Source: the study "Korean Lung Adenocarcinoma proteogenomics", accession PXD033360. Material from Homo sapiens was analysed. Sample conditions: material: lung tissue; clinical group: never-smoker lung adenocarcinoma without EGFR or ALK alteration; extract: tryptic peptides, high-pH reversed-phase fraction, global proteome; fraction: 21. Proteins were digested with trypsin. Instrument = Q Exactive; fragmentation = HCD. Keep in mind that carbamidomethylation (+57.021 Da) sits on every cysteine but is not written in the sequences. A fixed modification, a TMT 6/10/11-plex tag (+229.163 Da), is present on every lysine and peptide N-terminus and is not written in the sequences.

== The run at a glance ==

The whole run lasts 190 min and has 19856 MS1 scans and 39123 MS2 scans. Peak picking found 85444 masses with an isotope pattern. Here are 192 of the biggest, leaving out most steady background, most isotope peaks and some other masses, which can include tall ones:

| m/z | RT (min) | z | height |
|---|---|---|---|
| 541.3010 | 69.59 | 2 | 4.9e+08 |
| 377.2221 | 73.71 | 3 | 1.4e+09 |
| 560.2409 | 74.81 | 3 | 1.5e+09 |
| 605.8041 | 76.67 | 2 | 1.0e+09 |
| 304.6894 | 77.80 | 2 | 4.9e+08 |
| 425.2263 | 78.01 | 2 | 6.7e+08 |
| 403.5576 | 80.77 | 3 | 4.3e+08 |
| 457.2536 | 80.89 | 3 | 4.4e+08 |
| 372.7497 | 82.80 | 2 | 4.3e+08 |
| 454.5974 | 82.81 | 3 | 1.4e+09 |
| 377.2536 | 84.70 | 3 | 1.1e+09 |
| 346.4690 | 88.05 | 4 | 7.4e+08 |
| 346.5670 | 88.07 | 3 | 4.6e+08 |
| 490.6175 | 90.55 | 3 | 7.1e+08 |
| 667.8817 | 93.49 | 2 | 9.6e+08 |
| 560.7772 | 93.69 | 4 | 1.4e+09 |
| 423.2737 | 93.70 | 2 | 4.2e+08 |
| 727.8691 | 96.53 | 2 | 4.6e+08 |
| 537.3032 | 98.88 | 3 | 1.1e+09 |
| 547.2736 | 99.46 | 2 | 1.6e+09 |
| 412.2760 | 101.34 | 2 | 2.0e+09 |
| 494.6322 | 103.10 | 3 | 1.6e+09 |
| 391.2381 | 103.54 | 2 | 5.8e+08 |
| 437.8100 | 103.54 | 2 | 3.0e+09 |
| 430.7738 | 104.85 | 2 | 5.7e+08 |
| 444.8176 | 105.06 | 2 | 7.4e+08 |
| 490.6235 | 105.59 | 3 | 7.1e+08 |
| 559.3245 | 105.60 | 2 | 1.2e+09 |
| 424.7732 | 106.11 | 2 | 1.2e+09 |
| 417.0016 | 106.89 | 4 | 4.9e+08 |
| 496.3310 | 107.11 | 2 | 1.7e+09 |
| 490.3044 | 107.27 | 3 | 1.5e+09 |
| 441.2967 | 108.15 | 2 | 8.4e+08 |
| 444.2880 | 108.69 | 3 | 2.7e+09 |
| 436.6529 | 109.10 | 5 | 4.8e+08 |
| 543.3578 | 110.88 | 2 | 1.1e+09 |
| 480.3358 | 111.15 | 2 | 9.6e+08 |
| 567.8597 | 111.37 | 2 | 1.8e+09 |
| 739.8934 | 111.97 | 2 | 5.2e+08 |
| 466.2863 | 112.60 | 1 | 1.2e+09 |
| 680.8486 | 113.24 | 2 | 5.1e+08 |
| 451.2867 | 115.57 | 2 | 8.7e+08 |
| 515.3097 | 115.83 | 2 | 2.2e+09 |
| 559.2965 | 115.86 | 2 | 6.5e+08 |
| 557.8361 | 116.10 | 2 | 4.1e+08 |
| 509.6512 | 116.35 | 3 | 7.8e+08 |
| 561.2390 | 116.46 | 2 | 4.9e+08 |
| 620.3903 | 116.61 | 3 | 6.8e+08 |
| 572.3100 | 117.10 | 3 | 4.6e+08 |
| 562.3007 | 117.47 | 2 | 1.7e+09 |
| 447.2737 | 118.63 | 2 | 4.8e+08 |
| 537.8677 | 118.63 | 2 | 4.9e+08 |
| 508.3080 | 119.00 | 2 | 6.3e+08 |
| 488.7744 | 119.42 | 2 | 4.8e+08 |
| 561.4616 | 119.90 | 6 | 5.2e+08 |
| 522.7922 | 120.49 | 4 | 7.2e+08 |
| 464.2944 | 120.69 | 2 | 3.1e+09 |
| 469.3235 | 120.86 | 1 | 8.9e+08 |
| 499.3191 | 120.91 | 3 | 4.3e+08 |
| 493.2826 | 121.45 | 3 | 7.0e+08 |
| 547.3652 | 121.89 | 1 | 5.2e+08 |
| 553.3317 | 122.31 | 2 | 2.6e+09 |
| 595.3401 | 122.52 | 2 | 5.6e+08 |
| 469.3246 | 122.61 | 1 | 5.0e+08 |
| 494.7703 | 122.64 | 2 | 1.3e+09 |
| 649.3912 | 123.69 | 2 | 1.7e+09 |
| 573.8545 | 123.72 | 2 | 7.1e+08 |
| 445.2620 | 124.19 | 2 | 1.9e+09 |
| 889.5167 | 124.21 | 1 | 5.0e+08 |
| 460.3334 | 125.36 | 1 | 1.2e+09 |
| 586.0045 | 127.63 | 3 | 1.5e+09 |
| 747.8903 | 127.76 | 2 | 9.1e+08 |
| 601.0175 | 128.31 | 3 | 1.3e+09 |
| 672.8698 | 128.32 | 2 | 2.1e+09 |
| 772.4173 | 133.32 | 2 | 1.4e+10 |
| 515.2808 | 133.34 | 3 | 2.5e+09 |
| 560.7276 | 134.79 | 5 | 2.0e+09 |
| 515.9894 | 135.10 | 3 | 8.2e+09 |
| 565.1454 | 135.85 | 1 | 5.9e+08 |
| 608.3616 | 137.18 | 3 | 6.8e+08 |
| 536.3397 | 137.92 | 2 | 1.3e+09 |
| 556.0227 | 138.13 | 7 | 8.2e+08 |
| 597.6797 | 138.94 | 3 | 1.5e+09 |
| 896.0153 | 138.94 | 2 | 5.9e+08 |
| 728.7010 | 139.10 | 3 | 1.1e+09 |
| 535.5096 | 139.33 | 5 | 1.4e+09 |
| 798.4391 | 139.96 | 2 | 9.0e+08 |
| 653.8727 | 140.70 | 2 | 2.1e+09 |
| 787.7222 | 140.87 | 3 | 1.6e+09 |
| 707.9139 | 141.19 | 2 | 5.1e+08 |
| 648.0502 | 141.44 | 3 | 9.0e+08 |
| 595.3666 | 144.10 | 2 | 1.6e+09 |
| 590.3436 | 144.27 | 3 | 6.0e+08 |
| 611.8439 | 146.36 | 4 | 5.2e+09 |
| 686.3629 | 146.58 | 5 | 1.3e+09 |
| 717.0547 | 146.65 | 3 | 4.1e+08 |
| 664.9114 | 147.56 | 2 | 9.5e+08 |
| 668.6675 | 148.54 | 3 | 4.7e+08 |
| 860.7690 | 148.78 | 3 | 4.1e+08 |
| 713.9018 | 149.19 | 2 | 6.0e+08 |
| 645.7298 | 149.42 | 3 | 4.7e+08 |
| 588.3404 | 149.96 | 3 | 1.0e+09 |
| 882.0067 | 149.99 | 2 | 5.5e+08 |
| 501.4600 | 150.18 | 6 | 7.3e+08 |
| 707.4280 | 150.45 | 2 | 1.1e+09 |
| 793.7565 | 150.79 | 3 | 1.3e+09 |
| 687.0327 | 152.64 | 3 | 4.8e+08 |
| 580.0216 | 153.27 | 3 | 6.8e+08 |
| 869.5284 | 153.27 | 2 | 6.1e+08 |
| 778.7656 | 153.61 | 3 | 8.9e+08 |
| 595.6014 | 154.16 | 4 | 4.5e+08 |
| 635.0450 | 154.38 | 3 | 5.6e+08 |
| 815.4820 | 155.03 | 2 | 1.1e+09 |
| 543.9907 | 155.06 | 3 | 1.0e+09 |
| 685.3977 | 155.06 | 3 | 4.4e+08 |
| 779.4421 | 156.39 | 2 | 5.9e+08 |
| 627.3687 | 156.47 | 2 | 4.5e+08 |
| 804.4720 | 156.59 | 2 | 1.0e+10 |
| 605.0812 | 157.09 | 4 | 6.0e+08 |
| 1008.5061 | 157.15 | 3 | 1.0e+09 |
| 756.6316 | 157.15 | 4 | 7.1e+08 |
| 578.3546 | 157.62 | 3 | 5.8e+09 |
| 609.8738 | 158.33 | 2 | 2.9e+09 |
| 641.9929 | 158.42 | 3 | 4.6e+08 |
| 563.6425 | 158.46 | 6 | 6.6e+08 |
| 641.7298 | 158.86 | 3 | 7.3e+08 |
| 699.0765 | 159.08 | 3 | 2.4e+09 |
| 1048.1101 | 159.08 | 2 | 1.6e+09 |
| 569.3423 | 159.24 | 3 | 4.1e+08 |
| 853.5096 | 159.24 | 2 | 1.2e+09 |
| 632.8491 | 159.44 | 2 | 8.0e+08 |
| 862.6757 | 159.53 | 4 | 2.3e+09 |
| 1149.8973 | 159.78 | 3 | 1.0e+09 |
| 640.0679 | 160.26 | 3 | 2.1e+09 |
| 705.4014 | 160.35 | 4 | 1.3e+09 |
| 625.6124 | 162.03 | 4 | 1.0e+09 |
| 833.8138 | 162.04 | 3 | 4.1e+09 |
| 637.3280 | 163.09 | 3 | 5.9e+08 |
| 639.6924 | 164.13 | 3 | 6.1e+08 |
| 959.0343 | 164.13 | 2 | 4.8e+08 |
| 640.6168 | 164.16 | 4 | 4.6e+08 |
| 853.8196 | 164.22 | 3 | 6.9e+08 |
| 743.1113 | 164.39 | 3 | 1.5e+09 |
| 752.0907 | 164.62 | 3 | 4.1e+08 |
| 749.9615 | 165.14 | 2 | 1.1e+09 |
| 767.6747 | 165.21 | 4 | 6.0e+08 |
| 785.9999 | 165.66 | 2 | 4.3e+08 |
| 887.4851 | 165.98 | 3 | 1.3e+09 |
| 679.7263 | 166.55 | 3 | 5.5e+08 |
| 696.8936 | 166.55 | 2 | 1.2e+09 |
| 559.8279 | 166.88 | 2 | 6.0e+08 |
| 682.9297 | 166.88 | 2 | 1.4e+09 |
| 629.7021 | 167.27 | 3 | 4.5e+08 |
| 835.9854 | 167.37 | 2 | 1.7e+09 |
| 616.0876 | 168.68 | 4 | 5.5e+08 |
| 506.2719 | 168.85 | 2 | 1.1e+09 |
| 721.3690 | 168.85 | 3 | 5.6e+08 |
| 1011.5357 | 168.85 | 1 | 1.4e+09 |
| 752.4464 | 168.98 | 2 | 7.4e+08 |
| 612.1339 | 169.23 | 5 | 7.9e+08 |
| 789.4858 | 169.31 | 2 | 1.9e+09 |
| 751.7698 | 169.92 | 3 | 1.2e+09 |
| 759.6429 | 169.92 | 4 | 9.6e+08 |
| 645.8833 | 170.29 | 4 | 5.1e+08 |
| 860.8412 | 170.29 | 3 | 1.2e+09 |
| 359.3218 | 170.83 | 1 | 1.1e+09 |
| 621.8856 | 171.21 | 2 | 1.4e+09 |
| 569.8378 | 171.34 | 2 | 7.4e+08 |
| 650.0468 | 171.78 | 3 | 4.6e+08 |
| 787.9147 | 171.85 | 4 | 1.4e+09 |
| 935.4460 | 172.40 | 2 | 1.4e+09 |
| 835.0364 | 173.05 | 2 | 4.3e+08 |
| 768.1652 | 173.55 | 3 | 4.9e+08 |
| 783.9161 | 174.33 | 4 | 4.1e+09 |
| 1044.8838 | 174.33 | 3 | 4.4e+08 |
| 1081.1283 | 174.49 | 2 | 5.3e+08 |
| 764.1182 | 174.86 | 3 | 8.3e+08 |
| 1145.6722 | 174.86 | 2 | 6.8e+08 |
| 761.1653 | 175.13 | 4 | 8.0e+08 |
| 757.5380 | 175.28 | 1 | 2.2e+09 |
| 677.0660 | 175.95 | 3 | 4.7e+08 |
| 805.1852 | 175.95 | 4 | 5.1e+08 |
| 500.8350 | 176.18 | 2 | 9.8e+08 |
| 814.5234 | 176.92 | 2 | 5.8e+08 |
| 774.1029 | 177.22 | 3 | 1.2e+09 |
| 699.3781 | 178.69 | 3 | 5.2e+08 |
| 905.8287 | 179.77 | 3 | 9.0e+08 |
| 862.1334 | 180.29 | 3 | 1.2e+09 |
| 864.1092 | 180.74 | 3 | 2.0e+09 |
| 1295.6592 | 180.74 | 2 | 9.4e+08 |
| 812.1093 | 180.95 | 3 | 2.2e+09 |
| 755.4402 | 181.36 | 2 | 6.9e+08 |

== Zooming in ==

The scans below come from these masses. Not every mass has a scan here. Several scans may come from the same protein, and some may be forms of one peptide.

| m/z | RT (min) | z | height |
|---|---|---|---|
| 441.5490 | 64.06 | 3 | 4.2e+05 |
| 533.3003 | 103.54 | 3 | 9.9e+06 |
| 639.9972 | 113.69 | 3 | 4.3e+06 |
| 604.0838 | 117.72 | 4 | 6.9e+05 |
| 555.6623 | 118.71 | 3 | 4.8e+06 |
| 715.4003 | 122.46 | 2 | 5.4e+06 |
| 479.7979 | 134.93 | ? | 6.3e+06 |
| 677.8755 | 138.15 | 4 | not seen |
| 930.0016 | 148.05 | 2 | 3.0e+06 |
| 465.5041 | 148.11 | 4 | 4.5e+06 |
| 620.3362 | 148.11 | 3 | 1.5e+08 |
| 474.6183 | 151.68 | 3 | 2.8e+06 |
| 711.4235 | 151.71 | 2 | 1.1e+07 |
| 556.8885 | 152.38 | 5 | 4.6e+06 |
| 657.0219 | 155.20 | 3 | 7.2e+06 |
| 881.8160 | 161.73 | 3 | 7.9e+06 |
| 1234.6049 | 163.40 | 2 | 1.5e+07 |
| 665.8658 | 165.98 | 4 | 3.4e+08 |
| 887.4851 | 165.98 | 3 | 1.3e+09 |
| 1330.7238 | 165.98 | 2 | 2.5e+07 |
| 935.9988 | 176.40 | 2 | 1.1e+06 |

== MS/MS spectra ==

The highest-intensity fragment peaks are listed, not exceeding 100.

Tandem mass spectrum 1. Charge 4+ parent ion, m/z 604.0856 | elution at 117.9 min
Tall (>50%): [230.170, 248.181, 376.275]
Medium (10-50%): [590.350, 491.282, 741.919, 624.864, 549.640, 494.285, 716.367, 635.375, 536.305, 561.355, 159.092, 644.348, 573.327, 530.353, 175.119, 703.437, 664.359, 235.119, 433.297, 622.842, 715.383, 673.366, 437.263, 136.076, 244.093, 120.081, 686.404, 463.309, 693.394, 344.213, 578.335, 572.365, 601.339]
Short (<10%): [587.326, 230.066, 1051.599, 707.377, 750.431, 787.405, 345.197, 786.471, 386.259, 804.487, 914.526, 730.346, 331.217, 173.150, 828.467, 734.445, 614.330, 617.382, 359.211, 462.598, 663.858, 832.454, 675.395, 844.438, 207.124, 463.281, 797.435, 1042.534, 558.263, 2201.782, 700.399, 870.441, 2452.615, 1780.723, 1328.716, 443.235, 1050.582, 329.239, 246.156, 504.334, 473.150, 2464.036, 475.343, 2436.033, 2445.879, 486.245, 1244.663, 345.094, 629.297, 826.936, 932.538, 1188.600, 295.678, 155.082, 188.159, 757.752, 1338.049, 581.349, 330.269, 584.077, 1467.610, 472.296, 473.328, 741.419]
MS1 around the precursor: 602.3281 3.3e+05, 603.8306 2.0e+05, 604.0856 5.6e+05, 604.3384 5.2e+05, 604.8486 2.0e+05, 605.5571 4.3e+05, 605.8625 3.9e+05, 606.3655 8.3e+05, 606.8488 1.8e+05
Top hit: TPSEALWKPTHEDSK [0.90]
Source protein: General transcription factor 3C polypeptide 4 (GTF3C4, Q9UKN8)
Matched peaks: 376.275 = y1 | 463.309 = y2 | 578.335 = y3 | 707.377 = y4 | 844.438 = y5 | 1042.534 = y7 | 700.399 = y8^2 | 331.217 = b1 | 644.348 = b4 | 715.383 = b5 | 828.467 = b6 | 686.404 = b8^2 | 159.092 = immonium W | 230.170 = tag ion

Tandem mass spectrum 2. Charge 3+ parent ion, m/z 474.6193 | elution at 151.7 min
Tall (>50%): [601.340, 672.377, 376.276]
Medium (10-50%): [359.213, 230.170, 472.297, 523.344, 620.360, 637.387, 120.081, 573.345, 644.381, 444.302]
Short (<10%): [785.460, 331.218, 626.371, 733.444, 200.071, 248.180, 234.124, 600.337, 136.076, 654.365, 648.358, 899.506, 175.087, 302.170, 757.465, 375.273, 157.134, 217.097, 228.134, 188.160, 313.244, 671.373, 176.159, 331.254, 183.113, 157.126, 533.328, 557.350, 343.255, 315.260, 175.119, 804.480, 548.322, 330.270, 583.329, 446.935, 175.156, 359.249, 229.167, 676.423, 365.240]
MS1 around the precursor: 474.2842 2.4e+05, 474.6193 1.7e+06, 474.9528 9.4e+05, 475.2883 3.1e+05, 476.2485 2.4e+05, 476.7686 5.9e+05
Top hit: EIEALNFK [0.99]
Source protein: Unconventional myosin-Vc (MYO5C, Q9NQX4)
Matched peaks: 376.276 = y1 | 523.344 = y2 | 637.387 = y3 | 359.213 = b1 | 472.297 = b2 | 601.340 = b3 | 672.377 = b4 | 785.460 = b5 | 899.506 = b6 | 359.249 = y1-NH3 | 620.360 = y3-NH3 | 733.444 = y4-NH3 | 804.480 = y5-NH3 | 583.329 = b3-H2O | 654.365 = b4-H2O | 331.218 = a1 | 444.302 = a2 | 573.345 = a3 | 644.381 = a4 | 757.465 = a5 | 228.134 = LN internal | 120.081 = immonium F | 230.170 = tag ion

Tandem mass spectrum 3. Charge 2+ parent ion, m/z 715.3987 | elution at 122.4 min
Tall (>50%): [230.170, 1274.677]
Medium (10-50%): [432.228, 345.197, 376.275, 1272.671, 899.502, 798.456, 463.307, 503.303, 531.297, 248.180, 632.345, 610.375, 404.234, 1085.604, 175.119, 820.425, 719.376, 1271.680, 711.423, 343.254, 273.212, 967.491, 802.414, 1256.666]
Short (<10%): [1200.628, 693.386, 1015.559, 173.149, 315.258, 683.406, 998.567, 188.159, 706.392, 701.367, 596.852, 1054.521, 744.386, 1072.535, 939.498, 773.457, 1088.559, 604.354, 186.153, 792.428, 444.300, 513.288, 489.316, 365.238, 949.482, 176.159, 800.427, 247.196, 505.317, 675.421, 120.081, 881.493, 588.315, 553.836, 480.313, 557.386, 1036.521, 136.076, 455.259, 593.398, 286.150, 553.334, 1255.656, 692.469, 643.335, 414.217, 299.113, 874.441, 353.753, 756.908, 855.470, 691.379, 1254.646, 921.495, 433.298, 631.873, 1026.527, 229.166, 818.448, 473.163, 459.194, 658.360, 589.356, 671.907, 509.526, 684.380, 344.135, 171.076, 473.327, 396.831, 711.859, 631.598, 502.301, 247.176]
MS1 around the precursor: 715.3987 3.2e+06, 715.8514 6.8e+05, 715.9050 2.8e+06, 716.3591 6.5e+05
Top hit: DSVTSTFSK [0.99]
Source protein: Apolipoprotein A-I (APOA1, P02647)
Matched peaks: 376.275 = y1 | 463.307 = y2 | 610.375 = y3 | 711.423 = y4 | 798.456 = y5 | 899.502 = y6 | 998.567 = y7 | 1085.604 = y8 | 345.197 = b1 | 432.228 = b2 | 531.297 = b3 | 632.345 = b4 | 719.376 = b5 | 820.425 = b6 | 967.491 = b7 | 1054.521 = b8 | 881.493 = y6-H2O | 414.217 = b2-H2O | 513.288 = b3-H2O | 701.367 = b5-H2O | 802.414 = b6-H2O | 949.482 = b7-H2O | 1036.521 = b8-H2O | 404.234 = a2 | 503.303 = a3 | 604.354 = a4 | 691.379 = a5 | 792.428 = a6 | 939.498 = a7 | 1026.527 = a8 | 706.392 = p-H2O^2 | 120.081 = immonium F | 230.170 = tag ion

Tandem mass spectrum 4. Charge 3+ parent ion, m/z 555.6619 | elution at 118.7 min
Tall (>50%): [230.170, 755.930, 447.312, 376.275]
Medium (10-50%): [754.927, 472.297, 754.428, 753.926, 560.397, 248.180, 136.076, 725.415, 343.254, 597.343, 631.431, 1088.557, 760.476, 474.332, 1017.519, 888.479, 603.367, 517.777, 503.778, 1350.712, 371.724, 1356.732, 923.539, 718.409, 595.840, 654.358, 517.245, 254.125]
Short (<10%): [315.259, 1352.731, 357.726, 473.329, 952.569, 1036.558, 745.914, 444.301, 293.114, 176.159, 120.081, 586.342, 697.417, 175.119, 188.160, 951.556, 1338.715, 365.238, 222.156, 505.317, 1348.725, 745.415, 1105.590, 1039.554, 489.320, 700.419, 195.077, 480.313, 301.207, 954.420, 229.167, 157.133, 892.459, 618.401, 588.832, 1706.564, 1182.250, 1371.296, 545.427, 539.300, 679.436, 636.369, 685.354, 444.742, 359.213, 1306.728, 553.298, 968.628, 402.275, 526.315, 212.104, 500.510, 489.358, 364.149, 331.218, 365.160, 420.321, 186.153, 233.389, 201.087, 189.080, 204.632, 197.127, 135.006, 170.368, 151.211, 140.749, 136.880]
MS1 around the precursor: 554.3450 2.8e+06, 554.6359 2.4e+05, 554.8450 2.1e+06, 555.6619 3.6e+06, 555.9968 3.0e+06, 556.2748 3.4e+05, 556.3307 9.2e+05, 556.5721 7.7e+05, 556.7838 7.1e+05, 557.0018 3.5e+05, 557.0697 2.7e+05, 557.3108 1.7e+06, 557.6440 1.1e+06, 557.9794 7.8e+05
Top hit: LENRYEALAK [0.99]
Source protein: Death-associated protein kinase 3 (DAPK3, O43293)
Matched peaks: 376.275 = y1 | 447.312 = y2 | 560.397 = y3 | 631.431 = y4 | 760.476 = y5 | 923.539 = y6 | 597.343 = y8^2 | 343.254 = b1 | 472.297 = b2 | 586.342 = b3 | 371.724 = b4^2 | 517.777 = b6^2 | 1105.590 = b7 | 553.298 = b7^2 | 588.832 = y8-NH3^2 | 725.415 = b4-NH3 | 888.479 = b5-NH3 | 444.742 = b5-NH3^2 | 1017.519 = b6-NH3 | 1088.557 = b7-NH3 | 315.259 = a1 | 444.301 = a2 | 201.087 = EA internal | 293.114 = YE internal | 364.149 = YEA internal | 136.076 = immonium Y | 230.170 = tag ion

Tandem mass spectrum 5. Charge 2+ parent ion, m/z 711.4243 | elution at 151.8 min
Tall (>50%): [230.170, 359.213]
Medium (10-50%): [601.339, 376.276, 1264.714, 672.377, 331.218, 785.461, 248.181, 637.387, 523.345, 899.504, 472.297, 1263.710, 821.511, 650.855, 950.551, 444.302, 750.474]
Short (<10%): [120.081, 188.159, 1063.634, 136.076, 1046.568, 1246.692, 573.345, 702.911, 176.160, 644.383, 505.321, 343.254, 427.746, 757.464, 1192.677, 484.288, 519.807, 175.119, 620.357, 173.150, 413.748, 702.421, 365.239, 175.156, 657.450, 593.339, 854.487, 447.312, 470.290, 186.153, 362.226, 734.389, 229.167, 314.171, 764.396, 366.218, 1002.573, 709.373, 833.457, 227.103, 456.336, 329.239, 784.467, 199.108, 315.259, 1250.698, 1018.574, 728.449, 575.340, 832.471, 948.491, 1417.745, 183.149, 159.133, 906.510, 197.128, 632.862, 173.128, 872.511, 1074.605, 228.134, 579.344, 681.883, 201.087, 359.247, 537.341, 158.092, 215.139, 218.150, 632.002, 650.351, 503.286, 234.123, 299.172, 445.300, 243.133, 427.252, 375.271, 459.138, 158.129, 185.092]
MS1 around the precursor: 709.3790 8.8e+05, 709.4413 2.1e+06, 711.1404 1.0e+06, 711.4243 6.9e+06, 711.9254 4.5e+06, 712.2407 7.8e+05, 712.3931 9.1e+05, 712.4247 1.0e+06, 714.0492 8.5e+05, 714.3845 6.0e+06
The same neutral mass as scan 2, at another charge and at about the same time. The peaks in common include that scan's b2, b3, b4, b5, b6, y1, y2 and y3.
Top hit: EIEALNFK [0.99]
Source protein: Unconventional myosin-Vc (MYO5C, Q9NQX4)
Matched peaks: 376.276 = y1 | 523.345 = y2 | 637.387 = y3 | 750.474 = y4 | 821.511 = y5 | 950.551 = y6 | 1063.634 = y7 | 359.213 = b1 | 472.297 = b2 | 601.339 = b3 | 672.377 = b4 | 785.461 = b5 | 899.504 = b6 | 1046.568 = b7 | 359.247 = y1-NH3 | 620.357 = y3-NH3 | 331.218 = a1 | 444.302 = a2 | 573.345 = a3 | 644.383 = a4 | 757.464 = a5 | 1018.574 = a7 | 702.421 = p-H2O^2 | 702.911 = p-NH3^2 | 201.087 = EA internal | 215.139 = IE-CO internal | 228.134 = LN internal | 243.133 = IE internal | 299.172 = ALN internal | 314.171 = IEA internal | 120.081 = immonium F | 230.170 = tag ion

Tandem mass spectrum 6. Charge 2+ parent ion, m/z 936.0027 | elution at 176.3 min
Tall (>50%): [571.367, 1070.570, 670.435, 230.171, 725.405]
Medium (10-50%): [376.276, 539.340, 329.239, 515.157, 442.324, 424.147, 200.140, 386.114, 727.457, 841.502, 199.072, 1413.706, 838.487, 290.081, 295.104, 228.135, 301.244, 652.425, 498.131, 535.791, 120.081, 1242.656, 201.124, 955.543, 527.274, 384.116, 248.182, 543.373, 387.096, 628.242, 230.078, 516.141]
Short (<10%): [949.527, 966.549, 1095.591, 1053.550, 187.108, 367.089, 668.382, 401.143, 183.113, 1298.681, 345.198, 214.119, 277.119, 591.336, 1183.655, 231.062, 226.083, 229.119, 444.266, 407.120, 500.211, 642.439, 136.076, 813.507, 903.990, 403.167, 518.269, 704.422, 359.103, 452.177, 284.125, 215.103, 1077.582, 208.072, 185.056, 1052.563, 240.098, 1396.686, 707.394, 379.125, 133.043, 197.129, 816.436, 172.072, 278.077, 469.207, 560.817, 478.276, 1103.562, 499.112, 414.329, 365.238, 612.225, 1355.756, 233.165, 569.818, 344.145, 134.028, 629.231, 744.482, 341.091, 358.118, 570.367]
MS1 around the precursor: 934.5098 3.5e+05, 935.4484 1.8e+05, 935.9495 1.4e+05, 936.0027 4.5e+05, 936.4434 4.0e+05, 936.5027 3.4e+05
Top hit: VIEVGNNDIDDVNII [0.98]
Source protein: BOS complex subunit NOMO1 (NOMO1, Q15155) (or a close relative)
Matched peaks: 329.239 = b1 | 442.324 = b2 | 571.367 = b3 | 670.435 = b4 | 727.457 = b5 | 841.502 = b6 | 955.543 = b7 | 1070.570 = b8 | 1183.655 = b9 | 1298.681 = b10 | 1413.706 = b11 | 652.425 = b4-H2O | 1052.563 = b8-H2O | 1053.550 = b8-NH3 | 1396.686 = b11-NH3 | 301.244 = a1 | 414.329 = a2 | 543.373 = a3 | 642.439 = a4 | 813.507 = a6 | 344.145 = DID internal | 401.143 = GNND internal | 230.171 = tag ion

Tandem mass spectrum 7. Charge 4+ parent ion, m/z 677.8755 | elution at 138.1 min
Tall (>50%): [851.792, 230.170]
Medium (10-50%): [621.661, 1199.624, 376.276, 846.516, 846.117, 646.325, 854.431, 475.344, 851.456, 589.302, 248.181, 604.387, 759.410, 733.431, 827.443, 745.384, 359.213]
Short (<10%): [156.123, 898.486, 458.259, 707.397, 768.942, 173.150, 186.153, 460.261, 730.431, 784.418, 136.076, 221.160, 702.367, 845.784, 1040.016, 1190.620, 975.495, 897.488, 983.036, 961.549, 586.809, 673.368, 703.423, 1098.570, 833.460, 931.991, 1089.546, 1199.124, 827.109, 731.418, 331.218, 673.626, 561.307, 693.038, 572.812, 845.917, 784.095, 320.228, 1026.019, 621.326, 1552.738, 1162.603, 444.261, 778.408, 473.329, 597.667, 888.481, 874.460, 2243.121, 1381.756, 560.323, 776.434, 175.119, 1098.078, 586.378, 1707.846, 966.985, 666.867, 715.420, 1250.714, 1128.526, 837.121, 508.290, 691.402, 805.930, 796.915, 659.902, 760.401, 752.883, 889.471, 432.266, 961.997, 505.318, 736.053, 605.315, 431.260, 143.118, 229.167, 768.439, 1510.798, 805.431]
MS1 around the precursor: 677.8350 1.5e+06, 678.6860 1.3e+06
Top hit: ETEGLRQEMSKDLEEVK [0.99]
Source protein: Apolipoprotein A-I (APOA1, P02647)
Matched peaks: 376.276 = y1 | 475.344 = y2 | 604.387 = y3 | 733.431 = y4 | 846.516 = y5 | 961.549 = y6 | 659.902 = y7^2 | 703.423 = y8^2 | 768.942 = y9^2 | 833.460 = y10^2 | 897.488 = y11^2 | 707.397 = y14^3 | 784.095 = y16^3 | 359.213 = b1 | 460.261 = b2 | 589.302 = b3 | 646.325 = b4 | 759.410 = b5 | 458.259 = b6^2 | 586.809 = b8^2 | 931.991 = b12^2 | 621.661 = b12^3 | 702.367 = b14^3 | 745.384 = b15^3 | 778.408 = b16^3 | 586.378 = y3-H2O | 715.420 = y4-H2O | 888.481 = y11-H2O^2 | 898.486 = b6-NH3 | 331.218 = a1 | 432.266 = a2 | 561.307 = a3 | 731.418 = a5 | 673.368 = p-H2O^4 | 560.323 = SKD internal | 230.170 = tag ion | 673.626 = p-H2O^4 13C

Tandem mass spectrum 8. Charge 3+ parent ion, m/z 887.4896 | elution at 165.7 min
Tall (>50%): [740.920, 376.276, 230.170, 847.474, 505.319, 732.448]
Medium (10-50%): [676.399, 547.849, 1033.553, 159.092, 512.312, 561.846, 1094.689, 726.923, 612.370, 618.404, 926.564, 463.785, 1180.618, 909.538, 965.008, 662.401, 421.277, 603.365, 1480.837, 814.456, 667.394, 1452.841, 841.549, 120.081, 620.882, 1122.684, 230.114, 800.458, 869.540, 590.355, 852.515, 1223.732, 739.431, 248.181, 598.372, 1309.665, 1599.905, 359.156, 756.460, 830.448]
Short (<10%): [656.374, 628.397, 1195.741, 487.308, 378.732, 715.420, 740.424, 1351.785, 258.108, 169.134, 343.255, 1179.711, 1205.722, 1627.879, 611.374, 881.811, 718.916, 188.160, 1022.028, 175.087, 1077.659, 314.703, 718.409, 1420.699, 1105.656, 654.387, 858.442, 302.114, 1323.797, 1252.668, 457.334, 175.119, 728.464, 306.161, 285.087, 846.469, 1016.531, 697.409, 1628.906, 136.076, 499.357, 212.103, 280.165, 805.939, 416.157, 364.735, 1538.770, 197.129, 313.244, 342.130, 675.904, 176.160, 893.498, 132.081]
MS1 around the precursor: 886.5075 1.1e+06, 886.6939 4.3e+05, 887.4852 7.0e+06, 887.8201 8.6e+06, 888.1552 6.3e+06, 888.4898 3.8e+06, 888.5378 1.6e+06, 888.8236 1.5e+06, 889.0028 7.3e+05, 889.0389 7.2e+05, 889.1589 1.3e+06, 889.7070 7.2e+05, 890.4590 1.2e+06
Top hit: LREQLGPVTQEFWDNLEK [0.99]
Source protein: Apolipoprotein A-I (APOA1, P02647)
Matched peaks: 376.276 = y1 | 505.319 = y2 | 618.404 = y3 | 732.448 = y4 | 847.474 = y5 | 1033.553 = y6 | 1180.618 = y7 | 1309.665 = y8 | 1538.770 = y10 | 343.255 = b1 | 499.357 = b2 | 628.397 = b3 | 314.703 = b3^2 | 756.460 = b4 | 378.732 = b4^2 | 869.540 = b5 | 926.564 = b6 | 463.785 = b6^2 | 512.312 = b7^2 | 1122.684 = b8 | 561.846 = b8^2 | 1223.732 = b9 | 612.370 = b9^2 | 1351.785 = b10 | 676.399 = b10^2 | 1480.837 = b11 | 740.920 = b11^2 | 814.456 = b12^2 | 965.008 = b14^2 | 1022.028 = b15^2 | 487.308 = y2-H2O | 715.420 = y4-NH3 | 830.448 = y5-NH3 | 1016.531 = y6-NH3 | 1420.699 = y9-NH3 | 611.374 = b3-NH3 | 739.431 = b4-NH3 | 852.515 = b5-NH3 | 909.538 = b6-NH3 | 1105.656 = b8-NH3 | 1205.722 = b9-H2O | 603.365 = b9-H2O^2 | 667.394 = b10-H2O^2 | 805.939 = b12-NH3^2 | 728.464 = a4 | 841.549 = a5 | 1094.689 = a8 | 1195.741 = a9 | 1323.797 = a10 | 1452.841 = a11 | 881.811 = p-NH3^3 | 169.134 = PV-CO internal | 197.129 = PV internal | 212.103 = TQ-H2O internal | 230.114 = TQ internal | 258.108 = EQ internal | 302.114 = WD internal | 359.156 = TQE internal | 416.157 = WDN internal | 120.081 = immonium F | 159.092 = immonium W | 230.170 = tag ion

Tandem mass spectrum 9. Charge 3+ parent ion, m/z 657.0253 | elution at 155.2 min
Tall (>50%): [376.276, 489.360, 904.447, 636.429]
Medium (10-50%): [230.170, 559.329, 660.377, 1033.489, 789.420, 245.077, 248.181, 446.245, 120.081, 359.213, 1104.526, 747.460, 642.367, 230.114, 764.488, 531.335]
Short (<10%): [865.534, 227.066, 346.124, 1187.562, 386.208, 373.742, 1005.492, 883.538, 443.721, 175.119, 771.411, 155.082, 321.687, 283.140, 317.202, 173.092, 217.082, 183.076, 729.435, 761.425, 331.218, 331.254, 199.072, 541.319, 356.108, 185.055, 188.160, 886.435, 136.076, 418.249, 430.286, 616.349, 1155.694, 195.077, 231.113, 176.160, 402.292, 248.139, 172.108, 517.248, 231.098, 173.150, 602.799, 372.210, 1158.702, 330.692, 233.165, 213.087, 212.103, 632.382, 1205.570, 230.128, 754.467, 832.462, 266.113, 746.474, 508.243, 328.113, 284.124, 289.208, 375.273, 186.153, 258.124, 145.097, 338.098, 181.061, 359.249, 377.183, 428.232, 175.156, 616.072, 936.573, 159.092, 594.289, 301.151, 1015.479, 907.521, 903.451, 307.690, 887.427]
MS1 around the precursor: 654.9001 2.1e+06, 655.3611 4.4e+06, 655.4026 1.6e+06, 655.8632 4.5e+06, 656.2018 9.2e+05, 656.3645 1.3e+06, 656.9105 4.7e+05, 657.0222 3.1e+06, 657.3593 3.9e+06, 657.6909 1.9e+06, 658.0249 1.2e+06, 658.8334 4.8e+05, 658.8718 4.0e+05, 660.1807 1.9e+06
Top hit: ESLTEDEATQFLK [0.99]
Source protein: Death-associated protein kinase 3 (DAPK3, O43293)
Matched peaks: 376.276 = y1 | 489.360 = y2 | 636.429 = y3 | 764.488 = y4 | 865.534 = y5 | 936.573 = y6 | 359.213 = b1 | 446.245 = b2 | 559.329 = b3 | 660.377 = b4 | 789.420 = b5 | 904.447 = b6 | 1033.489 = b7 | 1104.526 = b8 | 1205.570 = b9 | 359.249 = y1-NH3 | 746.474 = y4-H2O | 747.460 = y4-NH3 | 428.232 = b2-H2O | 541.319 = b3-H2O | 642.367 = b4-H2O | 771.411 = b5-H2O | 886.435 = b6-H2O | 1015.479 = b7-H2O | 1187.562 = b9-H2O | 331.218 = a1 | 418.249 = a2 | 531.335 = a3 | 632.382 = a4 | 761.425 = a5 | 1005.492 = a7 | 145.097 = AT-CO internal | 155.082 = AT-H2O internal | 173.092 = AT internal | 212.103 = TQ-H2O internal | 213.087 = TE-H2O internal | 217.082 = ED-CO internal | 227.066 = ED-H2O internal | 230.114 = TQ internal | 231.098 = TE internal | 245.077 = ED internal | 283.140 = ATQ-H2O internal | 301.151 = ATQ internal | 328.113 = TED-H2O internal | 346.124 = TED internal | 377.183 = TQF internal | 120.081 = immonium F | 230.170 = tag ion

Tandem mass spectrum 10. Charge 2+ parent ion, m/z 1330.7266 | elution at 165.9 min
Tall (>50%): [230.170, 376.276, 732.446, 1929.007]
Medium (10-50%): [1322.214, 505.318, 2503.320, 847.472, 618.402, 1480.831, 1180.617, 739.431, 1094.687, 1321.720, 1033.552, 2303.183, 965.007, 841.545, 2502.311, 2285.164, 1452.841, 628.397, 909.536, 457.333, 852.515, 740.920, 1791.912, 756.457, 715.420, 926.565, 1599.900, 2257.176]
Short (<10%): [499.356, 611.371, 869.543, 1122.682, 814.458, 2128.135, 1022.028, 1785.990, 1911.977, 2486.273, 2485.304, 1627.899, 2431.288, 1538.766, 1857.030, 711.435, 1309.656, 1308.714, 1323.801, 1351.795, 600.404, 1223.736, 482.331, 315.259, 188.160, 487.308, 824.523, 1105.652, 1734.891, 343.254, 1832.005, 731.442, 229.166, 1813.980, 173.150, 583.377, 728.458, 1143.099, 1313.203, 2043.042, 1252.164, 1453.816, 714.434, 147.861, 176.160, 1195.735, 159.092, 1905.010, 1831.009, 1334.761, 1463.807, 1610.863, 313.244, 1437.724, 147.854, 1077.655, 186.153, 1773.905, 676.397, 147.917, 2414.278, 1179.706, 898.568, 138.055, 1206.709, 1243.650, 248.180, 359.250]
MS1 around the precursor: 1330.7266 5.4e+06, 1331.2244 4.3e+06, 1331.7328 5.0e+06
Same neutral mass as scan 8, at another charge and at about the same time. Recurring here: scan 8's y2, y3, y4, y5, y6, y7, y8 and y10.
Top hit: LREQLGPVTQEFWDNLEK [0.99]
Source protein: Apolipoprotein A-I (APOA1, P02647)
Matched peaks: 376.276 = y1 | 505.318 = y2 | 618.402 = y3 | 732.446 = y4 | 847.472 = y5 | 1033.552 = y6 | 1180.617 = y7 | 1309.656 = y8 | 1437.724 = y9 | 1538.766 = y10 | 1734.891 = y12 | 1791.912 = y13 | 1905.010 = y14 | 343.254 = b1 | 499.356 = b2 | 628.397 = b3 | 756.457 = b4 | 869.543 = b5 | 926.565 = b6 | 1122.682 = b8 | 1223.736 = b9 | 1351.795 = b10 | 676.397 = b10^2 | 1480.831 = b11 | 740.920 = b11^2 | 1627.899 = b12 | 814.458 = b12^2 | 1813.980 = b13 | 1929.007 = b14 | 965.007 = b14^2 | 2043.042 = b15 | 1022.028 = b15^2 | 2285.164 = b17 | 1143.099 = b17^2 | 359.250 = y1-NH3 | 487.308 = y2-H2O | 714.434 = y4-H2O | 715.420 = y4-NH3 | 1773.905 = y13-H2O | 482.331 = b2-NH3 | 611.371 = b3-NH3 | 739.431 = b4-NH3 | 852.515 = b5-NH3 | 909.536 = b6-NH3 | 1105.652 = b8-NH3 | 1206.709 = b9-NH3 | 1334.761 = b10-NH3 | 1463.807 = b11-NH3 | 1610.863 = b12-NH3 | 1911.977 = b14-NH3 | 315.259 = a1 | 600.404 = a3 | 728.458 = a4 | 841.545 = a5 | 898.568 = a6 | 1094.687 = a8 | 1195.735 = a9 | 1323.801 = a10 | 1452.841 = a11 | 1599.900 = a12 | 1785.990 = a13 | 2257.176 = a17 | 1321.720 = p-H2O^2 | 1322.214 = p-NH3^2 | 159.092 = immonium W | 230.170 = tag ion

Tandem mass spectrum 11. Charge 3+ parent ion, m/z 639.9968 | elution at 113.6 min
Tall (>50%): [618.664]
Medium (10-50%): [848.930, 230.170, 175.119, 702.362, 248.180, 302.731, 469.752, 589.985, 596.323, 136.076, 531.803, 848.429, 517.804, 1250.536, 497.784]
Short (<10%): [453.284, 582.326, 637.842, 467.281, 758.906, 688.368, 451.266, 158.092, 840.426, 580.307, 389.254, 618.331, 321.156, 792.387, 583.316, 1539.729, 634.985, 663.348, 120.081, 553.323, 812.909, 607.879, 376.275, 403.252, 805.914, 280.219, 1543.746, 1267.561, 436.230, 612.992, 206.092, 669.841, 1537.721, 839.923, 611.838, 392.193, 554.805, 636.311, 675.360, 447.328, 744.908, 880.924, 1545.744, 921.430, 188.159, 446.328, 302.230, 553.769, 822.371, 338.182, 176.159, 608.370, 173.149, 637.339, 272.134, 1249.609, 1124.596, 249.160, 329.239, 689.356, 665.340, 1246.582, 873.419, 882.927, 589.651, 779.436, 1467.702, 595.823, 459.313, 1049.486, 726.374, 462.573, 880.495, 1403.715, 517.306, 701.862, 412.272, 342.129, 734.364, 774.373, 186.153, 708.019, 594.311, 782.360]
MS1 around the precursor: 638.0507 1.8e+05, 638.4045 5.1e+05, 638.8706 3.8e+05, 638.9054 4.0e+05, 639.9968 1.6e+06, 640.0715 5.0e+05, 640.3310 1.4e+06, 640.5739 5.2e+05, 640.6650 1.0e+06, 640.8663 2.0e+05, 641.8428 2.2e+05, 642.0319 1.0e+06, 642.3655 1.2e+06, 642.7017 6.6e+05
Top hit: KW[Dioxidation]QEEM[Oxidation]ELYR [0.90]
Source protein: Apolipoprotein A-I (APOA1, P02647)
Matched peaks: 175.119 = y1 | 338.182 = y2 | 451.266 = y3 | 580.307 = y4 | 403.252 = b2^2 | 467.281 = b3^2 | 531.803 = b4^2 | 596.323 = b5^2 | 669.841 = b6^2 | 734.364 = b7^2 | 158.092 = y1-NH3 | 321.156 = y2-NH3 | 663.348 = y5-CH4SO | 792.387 = y6-CH4SO | 921.430 = y7-CH4SO | 1049.486 = y8-CH4SO | 1267.561 = y9-CH4SO | 1403.715 = b7-CH4SO | 618.664 = p-CH4SO^3 | 136.076 = immonium Y | 230.170 = tag ion

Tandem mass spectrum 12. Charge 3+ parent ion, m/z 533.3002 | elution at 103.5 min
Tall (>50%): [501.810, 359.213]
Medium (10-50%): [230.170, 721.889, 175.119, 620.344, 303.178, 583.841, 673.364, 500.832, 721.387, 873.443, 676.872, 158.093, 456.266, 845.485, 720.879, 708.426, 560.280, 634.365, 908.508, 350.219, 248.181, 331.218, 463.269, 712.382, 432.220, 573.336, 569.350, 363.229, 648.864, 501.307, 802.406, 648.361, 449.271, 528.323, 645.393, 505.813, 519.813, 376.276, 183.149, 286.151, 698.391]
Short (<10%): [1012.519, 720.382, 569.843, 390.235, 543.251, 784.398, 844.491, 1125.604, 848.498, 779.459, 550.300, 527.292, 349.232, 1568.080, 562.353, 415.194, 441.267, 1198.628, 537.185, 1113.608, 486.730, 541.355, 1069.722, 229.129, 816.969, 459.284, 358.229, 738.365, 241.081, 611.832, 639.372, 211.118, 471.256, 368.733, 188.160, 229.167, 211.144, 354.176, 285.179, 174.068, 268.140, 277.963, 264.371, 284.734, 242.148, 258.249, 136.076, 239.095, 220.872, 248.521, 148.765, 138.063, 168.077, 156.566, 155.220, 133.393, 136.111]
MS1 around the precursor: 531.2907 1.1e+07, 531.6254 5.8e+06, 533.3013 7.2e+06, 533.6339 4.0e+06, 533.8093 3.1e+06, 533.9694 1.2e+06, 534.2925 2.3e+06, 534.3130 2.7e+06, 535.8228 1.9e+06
Top hit: EPLRAELQEGAR [0.99]
Source protein: Apolipoprotein A-I (APOA1, P02647)
Matched peaks: 175.119 = y1 | 303.178 = y3 | 432.220 = y4 | 560.280 = y5 | 673.364 = y6 | 802.406 = y7 | 873.443 = y8 | 620.344 = y11^2 | 359.213 = b1 | 456.266 = b2 | 569.350 = b3 | 363.229 = b4^2 | 463.269 = b6^2 | 519.813 = b7^2 | 583.841 = b8^2 | 648.361 = b9^2 | 676.872 = b10^2 | 158.093 = y1-NH3 | 229.129 = y2-NH3 | 286.151 = y3-NH3 | 415.194 = y4-NH3 | 543.251 = y5-NH3 | 784.398 = y7-H2O | 1012.519 = y9-NH3 | 1125.604 = y10-NH3 | 611.832 = y11-NH3^2 | 708.426 = b4-NH3 | 779.459 = b5-NH3 | 390.235 = b5-NH3^2 | 908.508 = b6-NH3 | 331.218 = a1 | 541.355 = a3 | 527.292 = p-H2O^3 | 183.149 = PL-CO internal | 211.144 = PL internal | 242.148 = LQ internal | 230.170 = tag ion | 648.864 = b9^2 13C

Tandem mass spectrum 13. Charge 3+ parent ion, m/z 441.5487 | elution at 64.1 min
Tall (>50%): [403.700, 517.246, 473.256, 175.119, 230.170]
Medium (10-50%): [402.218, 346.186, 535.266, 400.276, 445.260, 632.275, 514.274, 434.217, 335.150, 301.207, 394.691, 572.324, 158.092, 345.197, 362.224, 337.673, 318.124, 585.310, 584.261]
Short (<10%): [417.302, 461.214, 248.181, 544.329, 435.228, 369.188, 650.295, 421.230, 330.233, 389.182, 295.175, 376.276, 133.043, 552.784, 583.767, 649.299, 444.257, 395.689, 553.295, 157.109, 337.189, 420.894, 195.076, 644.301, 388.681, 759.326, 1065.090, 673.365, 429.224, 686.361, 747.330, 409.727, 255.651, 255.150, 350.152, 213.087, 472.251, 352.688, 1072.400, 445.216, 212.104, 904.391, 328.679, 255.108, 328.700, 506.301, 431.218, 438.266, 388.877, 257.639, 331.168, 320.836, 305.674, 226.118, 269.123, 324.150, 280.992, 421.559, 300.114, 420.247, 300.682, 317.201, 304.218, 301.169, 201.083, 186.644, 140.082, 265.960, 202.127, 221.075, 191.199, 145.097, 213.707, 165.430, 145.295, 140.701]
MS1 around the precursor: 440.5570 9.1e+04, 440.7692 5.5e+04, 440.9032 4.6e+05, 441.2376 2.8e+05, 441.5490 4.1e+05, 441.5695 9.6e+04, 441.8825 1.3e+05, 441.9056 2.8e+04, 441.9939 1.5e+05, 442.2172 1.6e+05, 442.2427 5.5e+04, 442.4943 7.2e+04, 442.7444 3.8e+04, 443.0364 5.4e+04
Top hit: GDDDRTVCR [0.99]
Source protein: Clusterin (CLU, P10909)
Matched peaks: 175.119 = y1 | 335.150 = y2 | 434.217 = y3 | 535.266 = y4 | 346.186 = y5^2 | 403.700 = y6^2 | 461.214 = y7^2 | 402.218 = b2 | 517.246 = b3 | 632.275 = b4 | 394.691 = b5^2 | 445.216 = b6^2 | 157.109 = y1-H2O | 158.092 = y1-NH3 | 318.124 = y2-NH3 | 337.673 = y5-NH3^2 | 904.391 = y7-NH3 | 472.251 = DRTV internal | 133.043 = immonium C(cam) | 230.170 = tag ion

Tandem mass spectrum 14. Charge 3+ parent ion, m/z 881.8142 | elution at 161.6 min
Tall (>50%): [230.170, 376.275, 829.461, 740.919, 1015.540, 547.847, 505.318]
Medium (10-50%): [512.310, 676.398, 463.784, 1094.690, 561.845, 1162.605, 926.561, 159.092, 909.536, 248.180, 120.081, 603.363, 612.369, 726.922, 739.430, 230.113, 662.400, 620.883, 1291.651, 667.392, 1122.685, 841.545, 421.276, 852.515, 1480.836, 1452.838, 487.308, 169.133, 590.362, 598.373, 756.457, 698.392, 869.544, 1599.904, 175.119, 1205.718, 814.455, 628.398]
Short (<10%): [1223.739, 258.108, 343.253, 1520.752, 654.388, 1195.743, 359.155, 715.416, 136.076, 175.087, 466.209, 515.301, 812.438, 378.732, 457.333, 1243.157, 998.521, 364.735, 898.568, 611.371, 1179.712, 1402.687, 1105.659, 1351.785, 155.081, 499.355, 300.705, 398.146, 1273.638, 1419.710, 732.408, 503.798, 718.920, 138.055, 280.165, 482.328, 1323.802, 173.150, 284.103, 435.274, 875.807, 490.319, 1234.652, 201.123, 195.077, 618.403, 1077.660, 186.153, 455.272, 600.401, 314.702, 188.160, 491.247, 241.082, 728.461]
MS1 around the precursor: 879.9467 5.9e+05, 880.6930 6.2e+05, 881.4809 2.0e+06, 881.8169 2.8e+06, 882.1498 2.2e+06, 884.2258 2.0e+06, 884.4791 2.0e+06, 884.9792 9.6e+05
Compared with scan 10, this peptide measures about 17.02 Da lighter. Recurring here: that scan's b10, b10^2, b11, b11^2, b12^2, y1, y2 and y3. Shifted by that mass: that scan's y4 to 715.416.
Top hit: LREQLGPVTQEFWDN[Ammonia-loss]LEK [0.75]
Source protein: Apolipoprotein A-I (APOA1, P02647), if the peptide is right
Matched peaks: 376.275 = y1 | 505.318 = y2 | 618.403 = y3 | 715.416 = y4 | 343.253 = b1 | 499.355 = b2 | 628.398 = b3 | 314.702 = b3^2 | 756.457 = b4 | 378.732 = b4^2 | 869.544 = b5 | 435.274 = b5^2 | 926.561 = b6 | 463.784 = b6^2 | 512.310 = b7^2 | 1122.685 = b8 | 561.845 = b8^2 | 1223.739 = b9 | 612.369 = b9^2 | 1351.785 = b10 | 676.398 = b10^2 | 1480.836 = b11 | 740.919 = b11^2 | 814.455 = b12^2 | 487.308 = y2-H2O | 698.392 = y4-NH3 | 812.438 = y5-H2O | 998.521 = y6-H2O | 1402.687 = y9-H2O | 482.328 = b2-NH3 | 611.371 = b3-NH3 | 739.430 = b4-NH3 | 852.515 = b5-NH3 | 909.536 = b6-NH3 | 455.272 = b6-NH3^2 | 503.798 = b7-NH3^2 | 1105.659 = b8-NH3 | 1205.718 = b9-H2O | 603.363 = b9-H2O^2 | 667.392 = b10-H2O^2 | 732.408 = b11-NH3^2 | 600.401 = a3 | 728.461 = a4 | 841.545 = a5 | 898.568 = a6 | 1094.690 = a8 | 1195.743 = a9 | 1323.802 = a10 | 1452.838 = a11 | 875.807 = p-H2O^3 | 155.081 = GP internal | 201.123 = VT internal | 230.113 = TQ internal | 258.108 = EQ internal | 359.155 = TQE internal | 120.081 = immonium F | 159.092 = immonium W | 230.170 = tag ion

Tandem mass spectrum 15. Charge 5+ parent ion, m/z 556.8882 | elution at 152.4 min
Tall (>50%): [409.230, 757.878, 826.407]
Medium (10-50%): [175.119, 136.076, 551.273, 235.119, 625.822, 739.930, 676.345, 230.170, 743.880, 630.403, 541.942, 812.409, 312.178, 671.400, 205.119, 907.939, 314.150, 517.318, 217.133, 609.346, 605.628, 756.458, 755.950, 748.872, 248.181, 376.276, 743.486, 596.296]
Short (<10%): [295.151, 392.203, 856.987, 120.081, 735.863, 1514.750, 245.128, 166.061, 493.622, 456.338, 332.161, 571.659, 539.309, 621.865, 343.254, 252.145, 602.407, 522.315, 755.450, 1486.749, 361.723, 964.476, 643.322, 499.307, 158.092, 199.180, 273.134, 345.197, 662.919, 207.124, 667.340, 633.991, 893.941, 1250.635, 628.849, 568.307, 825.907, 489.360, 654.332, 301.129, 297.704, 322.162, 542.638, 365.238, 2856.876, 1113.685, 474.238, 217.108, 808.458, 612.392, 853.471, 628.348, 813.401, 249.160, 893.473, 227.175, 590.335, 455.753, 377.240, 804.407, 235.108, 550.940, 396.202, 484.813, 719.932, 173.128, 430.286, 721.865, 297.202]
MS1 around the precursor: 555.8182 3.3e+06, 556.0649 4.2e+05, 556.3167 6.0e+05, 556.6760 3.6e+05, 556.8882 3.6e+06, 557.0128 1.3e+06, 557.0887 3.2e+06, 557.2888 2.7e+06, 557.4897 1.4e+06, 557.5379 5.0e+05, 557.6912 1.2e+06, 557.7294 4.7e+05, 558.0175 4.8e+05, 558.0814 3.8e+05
Top hit: FFTREPQDTYHYLPFSLPHR [0.99]
Source protein: Clusterin (CLU, P10909)
Matched peaks: 175.119 = y1 | 312.178 = y2 | 409.230 = y3 | 205.119 = y3^2 | 522.315 = y4 | 609.346 = y5 | 853.471 = y7 | 377.240 = b1 | 455.753 = b5^2 | 568.307 = b7^2 | 1250.635 = b8 | 625.822 = b8^2 | 676.345 = b9^2 | 1514.750 = b10 | 757.878 = b10^2 | 826.407 = b11^2 | 551.273 = b11^3 | 907.939 = b12^2 | 605.628 = b12^3 | 964.476 = b13^2 | 643.322 = b13^3 | 158.092 = y1-NH3 | 295.151 = y2-NH3 | 392.203 = y3-NH3 | 893.473 = b5-NH3 | 748.872 = b10-H2O^2 | 1486.749 = a10 | 207.124 = PH-CO internal | 217.133 = PF-CO internal | 235.108 = FS internal | 235.119 = PH internal | 245.128 = PF internal | 273.134 = YH-CO internal | 301.129 = YH internal | 314.150 = PFS-H2O internal | 332.161 = PFS internal | 120.081 = immonium F | 136.076 = immonium Y | 230.170 = tag ion

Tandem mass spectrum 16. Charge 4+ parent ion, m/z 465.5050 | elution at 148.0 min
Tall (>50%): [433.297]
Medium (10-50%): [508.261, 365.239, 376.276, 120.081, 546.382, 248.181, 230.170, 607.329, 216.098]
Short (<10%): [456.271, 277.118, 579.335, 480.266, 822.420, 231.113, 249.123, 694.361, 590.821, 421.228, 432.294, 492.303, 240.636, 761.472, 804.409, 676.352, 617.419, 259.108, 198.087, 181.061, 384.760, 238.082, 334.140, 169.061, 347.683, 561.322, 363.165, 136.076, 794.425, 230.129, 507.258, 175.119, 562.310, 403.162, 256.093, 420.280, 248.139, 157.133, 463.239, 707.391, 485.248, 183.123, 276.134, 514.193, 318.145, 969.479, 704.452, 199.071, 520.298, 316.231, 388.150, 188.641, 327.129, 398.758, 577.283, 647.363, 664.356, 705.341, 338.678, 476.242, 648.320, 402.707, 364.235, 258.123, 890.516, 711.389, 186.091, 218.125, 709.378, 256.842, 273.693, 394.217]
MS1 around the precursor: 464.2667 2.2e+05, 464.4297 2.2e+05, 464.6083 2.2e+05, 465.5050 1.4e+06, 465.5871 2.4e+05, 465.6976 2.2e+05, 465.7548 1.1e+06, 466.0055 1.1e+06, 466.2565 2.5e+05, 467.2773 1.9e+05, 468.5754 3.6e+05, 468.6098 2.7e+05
Top hit: DYVSQFEGSALGK [0.99]
Source protein: Apolipoprotein A-I (APOA1, P02647)
Matched peaks: 376.276 = y1 | 188.641 = y1^2 | 433.297 = y2 | 546.382 = y3 | 273.693 = y3^2 | 617.419 = y4 | 704.452 = y5 | 761.472 = y6 | 890.516 = y7 | 508.261 = b2 | 607.329 = b3 | 694.361 = b4 | 822.420 = b5 | 969.479 = b6 | 676.352 = b4-H2O | 804.409 = b5-H2O | 480.266 = a2 | 579.335 = a3 | 794.425 = a5 | 198.087 = SQ-H2O internal | 216.098 = SQ internal | 248.139 = QF-CO internal | 249.123 = FE-CO internal | 259.108 = FE-H2O internal | 276.134 = QF internal | 277.118 = FE internal | 334.140 = FEG internal | 363.165 = SQF internal | 120.081 = immonium F | 136.076 = immonium Y | 230.170 = tag ion

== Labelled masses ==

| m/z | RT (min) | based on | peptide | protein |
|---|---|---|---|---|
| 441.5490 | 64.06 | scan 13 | GDDDRTVCR | CLU |
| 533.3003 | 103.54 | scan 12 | EPLRAELQEGAR | APOA1 |
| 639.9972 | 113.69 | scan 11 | KW[Dioxidation]QEEM[Oxidation]ELYR | APOA1 |
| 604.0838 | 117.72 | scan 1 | TPSEALWKPTHEDSK | GTF3C4 |
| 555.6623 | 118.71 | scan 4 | LENRYEALAK | DAPK3 |
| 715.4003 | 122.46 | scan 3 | DSVTSTFSK | APOA1 |
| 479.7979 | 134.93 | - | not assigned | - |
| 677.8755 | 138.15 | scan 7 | ETEGLRQEMSKDLEEVK | APOA1 |
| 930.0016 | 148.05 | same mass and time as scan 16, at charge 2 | DYVSQFEGSALGK | APOA1 |
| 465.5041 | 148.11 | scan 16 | DYVSQFEGSALGK | APOA1 |
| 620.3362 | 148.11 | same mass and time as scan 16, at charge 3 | DYVSQFEGSALGK | APOA1 |
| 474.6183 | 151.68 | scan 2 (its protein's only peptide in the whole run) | EIEALNFK | MYO5C (rests on one peptide) |
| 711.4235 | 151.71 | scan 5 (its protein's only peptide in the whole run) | EIEALNFK | MYO5C (rests on one peptide) |
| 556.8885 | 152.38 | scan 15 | FFTREPQDTYHYLPFSLPHR | CLU |
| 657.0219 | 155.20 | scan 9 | ESLTEDEATQFLK | DAPK3 |
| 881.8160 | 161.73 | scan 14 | LREQLGPVTQEFWDN[Ammonia-loss]LEK (uncertain) | APOA1, if the peptide is right |
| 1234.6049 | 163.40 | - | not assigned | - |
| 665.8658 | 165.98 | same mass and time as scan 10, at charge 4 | LREQLGPVTQEFWDNLEK | APOA1 |
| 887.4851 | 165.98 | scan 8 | LREQLGPVTQEFWDNLEK | APOA1 |
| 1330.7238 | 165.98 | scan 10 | LREQLGPVTQEFWDNLEK | APOA1 |
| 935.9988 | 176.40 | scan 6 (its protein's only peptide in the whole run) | VIEVGNNDIDDVNII | NOMO1 (or a close relative) (rests on one peptide) |

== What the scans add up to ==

- Scans 3, 7, 8, 10, 11, 12 and 16: 6 peptides of Apolipoprotein A-I (APOA1, P02647). These scans cover residues 52-64, 75-118, 131-140 and 144-155 of its 267 residues. Scan 14 may belong here too.
- Scans 4 and 9: 2 peptides of Death-associated protein kinase 3 (DAPK3, O43293). These scans cover residues 109-121 and 416-425 of its 454 residues.
- Scans 13 and 15: 2 peptides of Clusterin (CLU, P10909). These scans cover residues 195-214 and 278-286 of its 449 residues.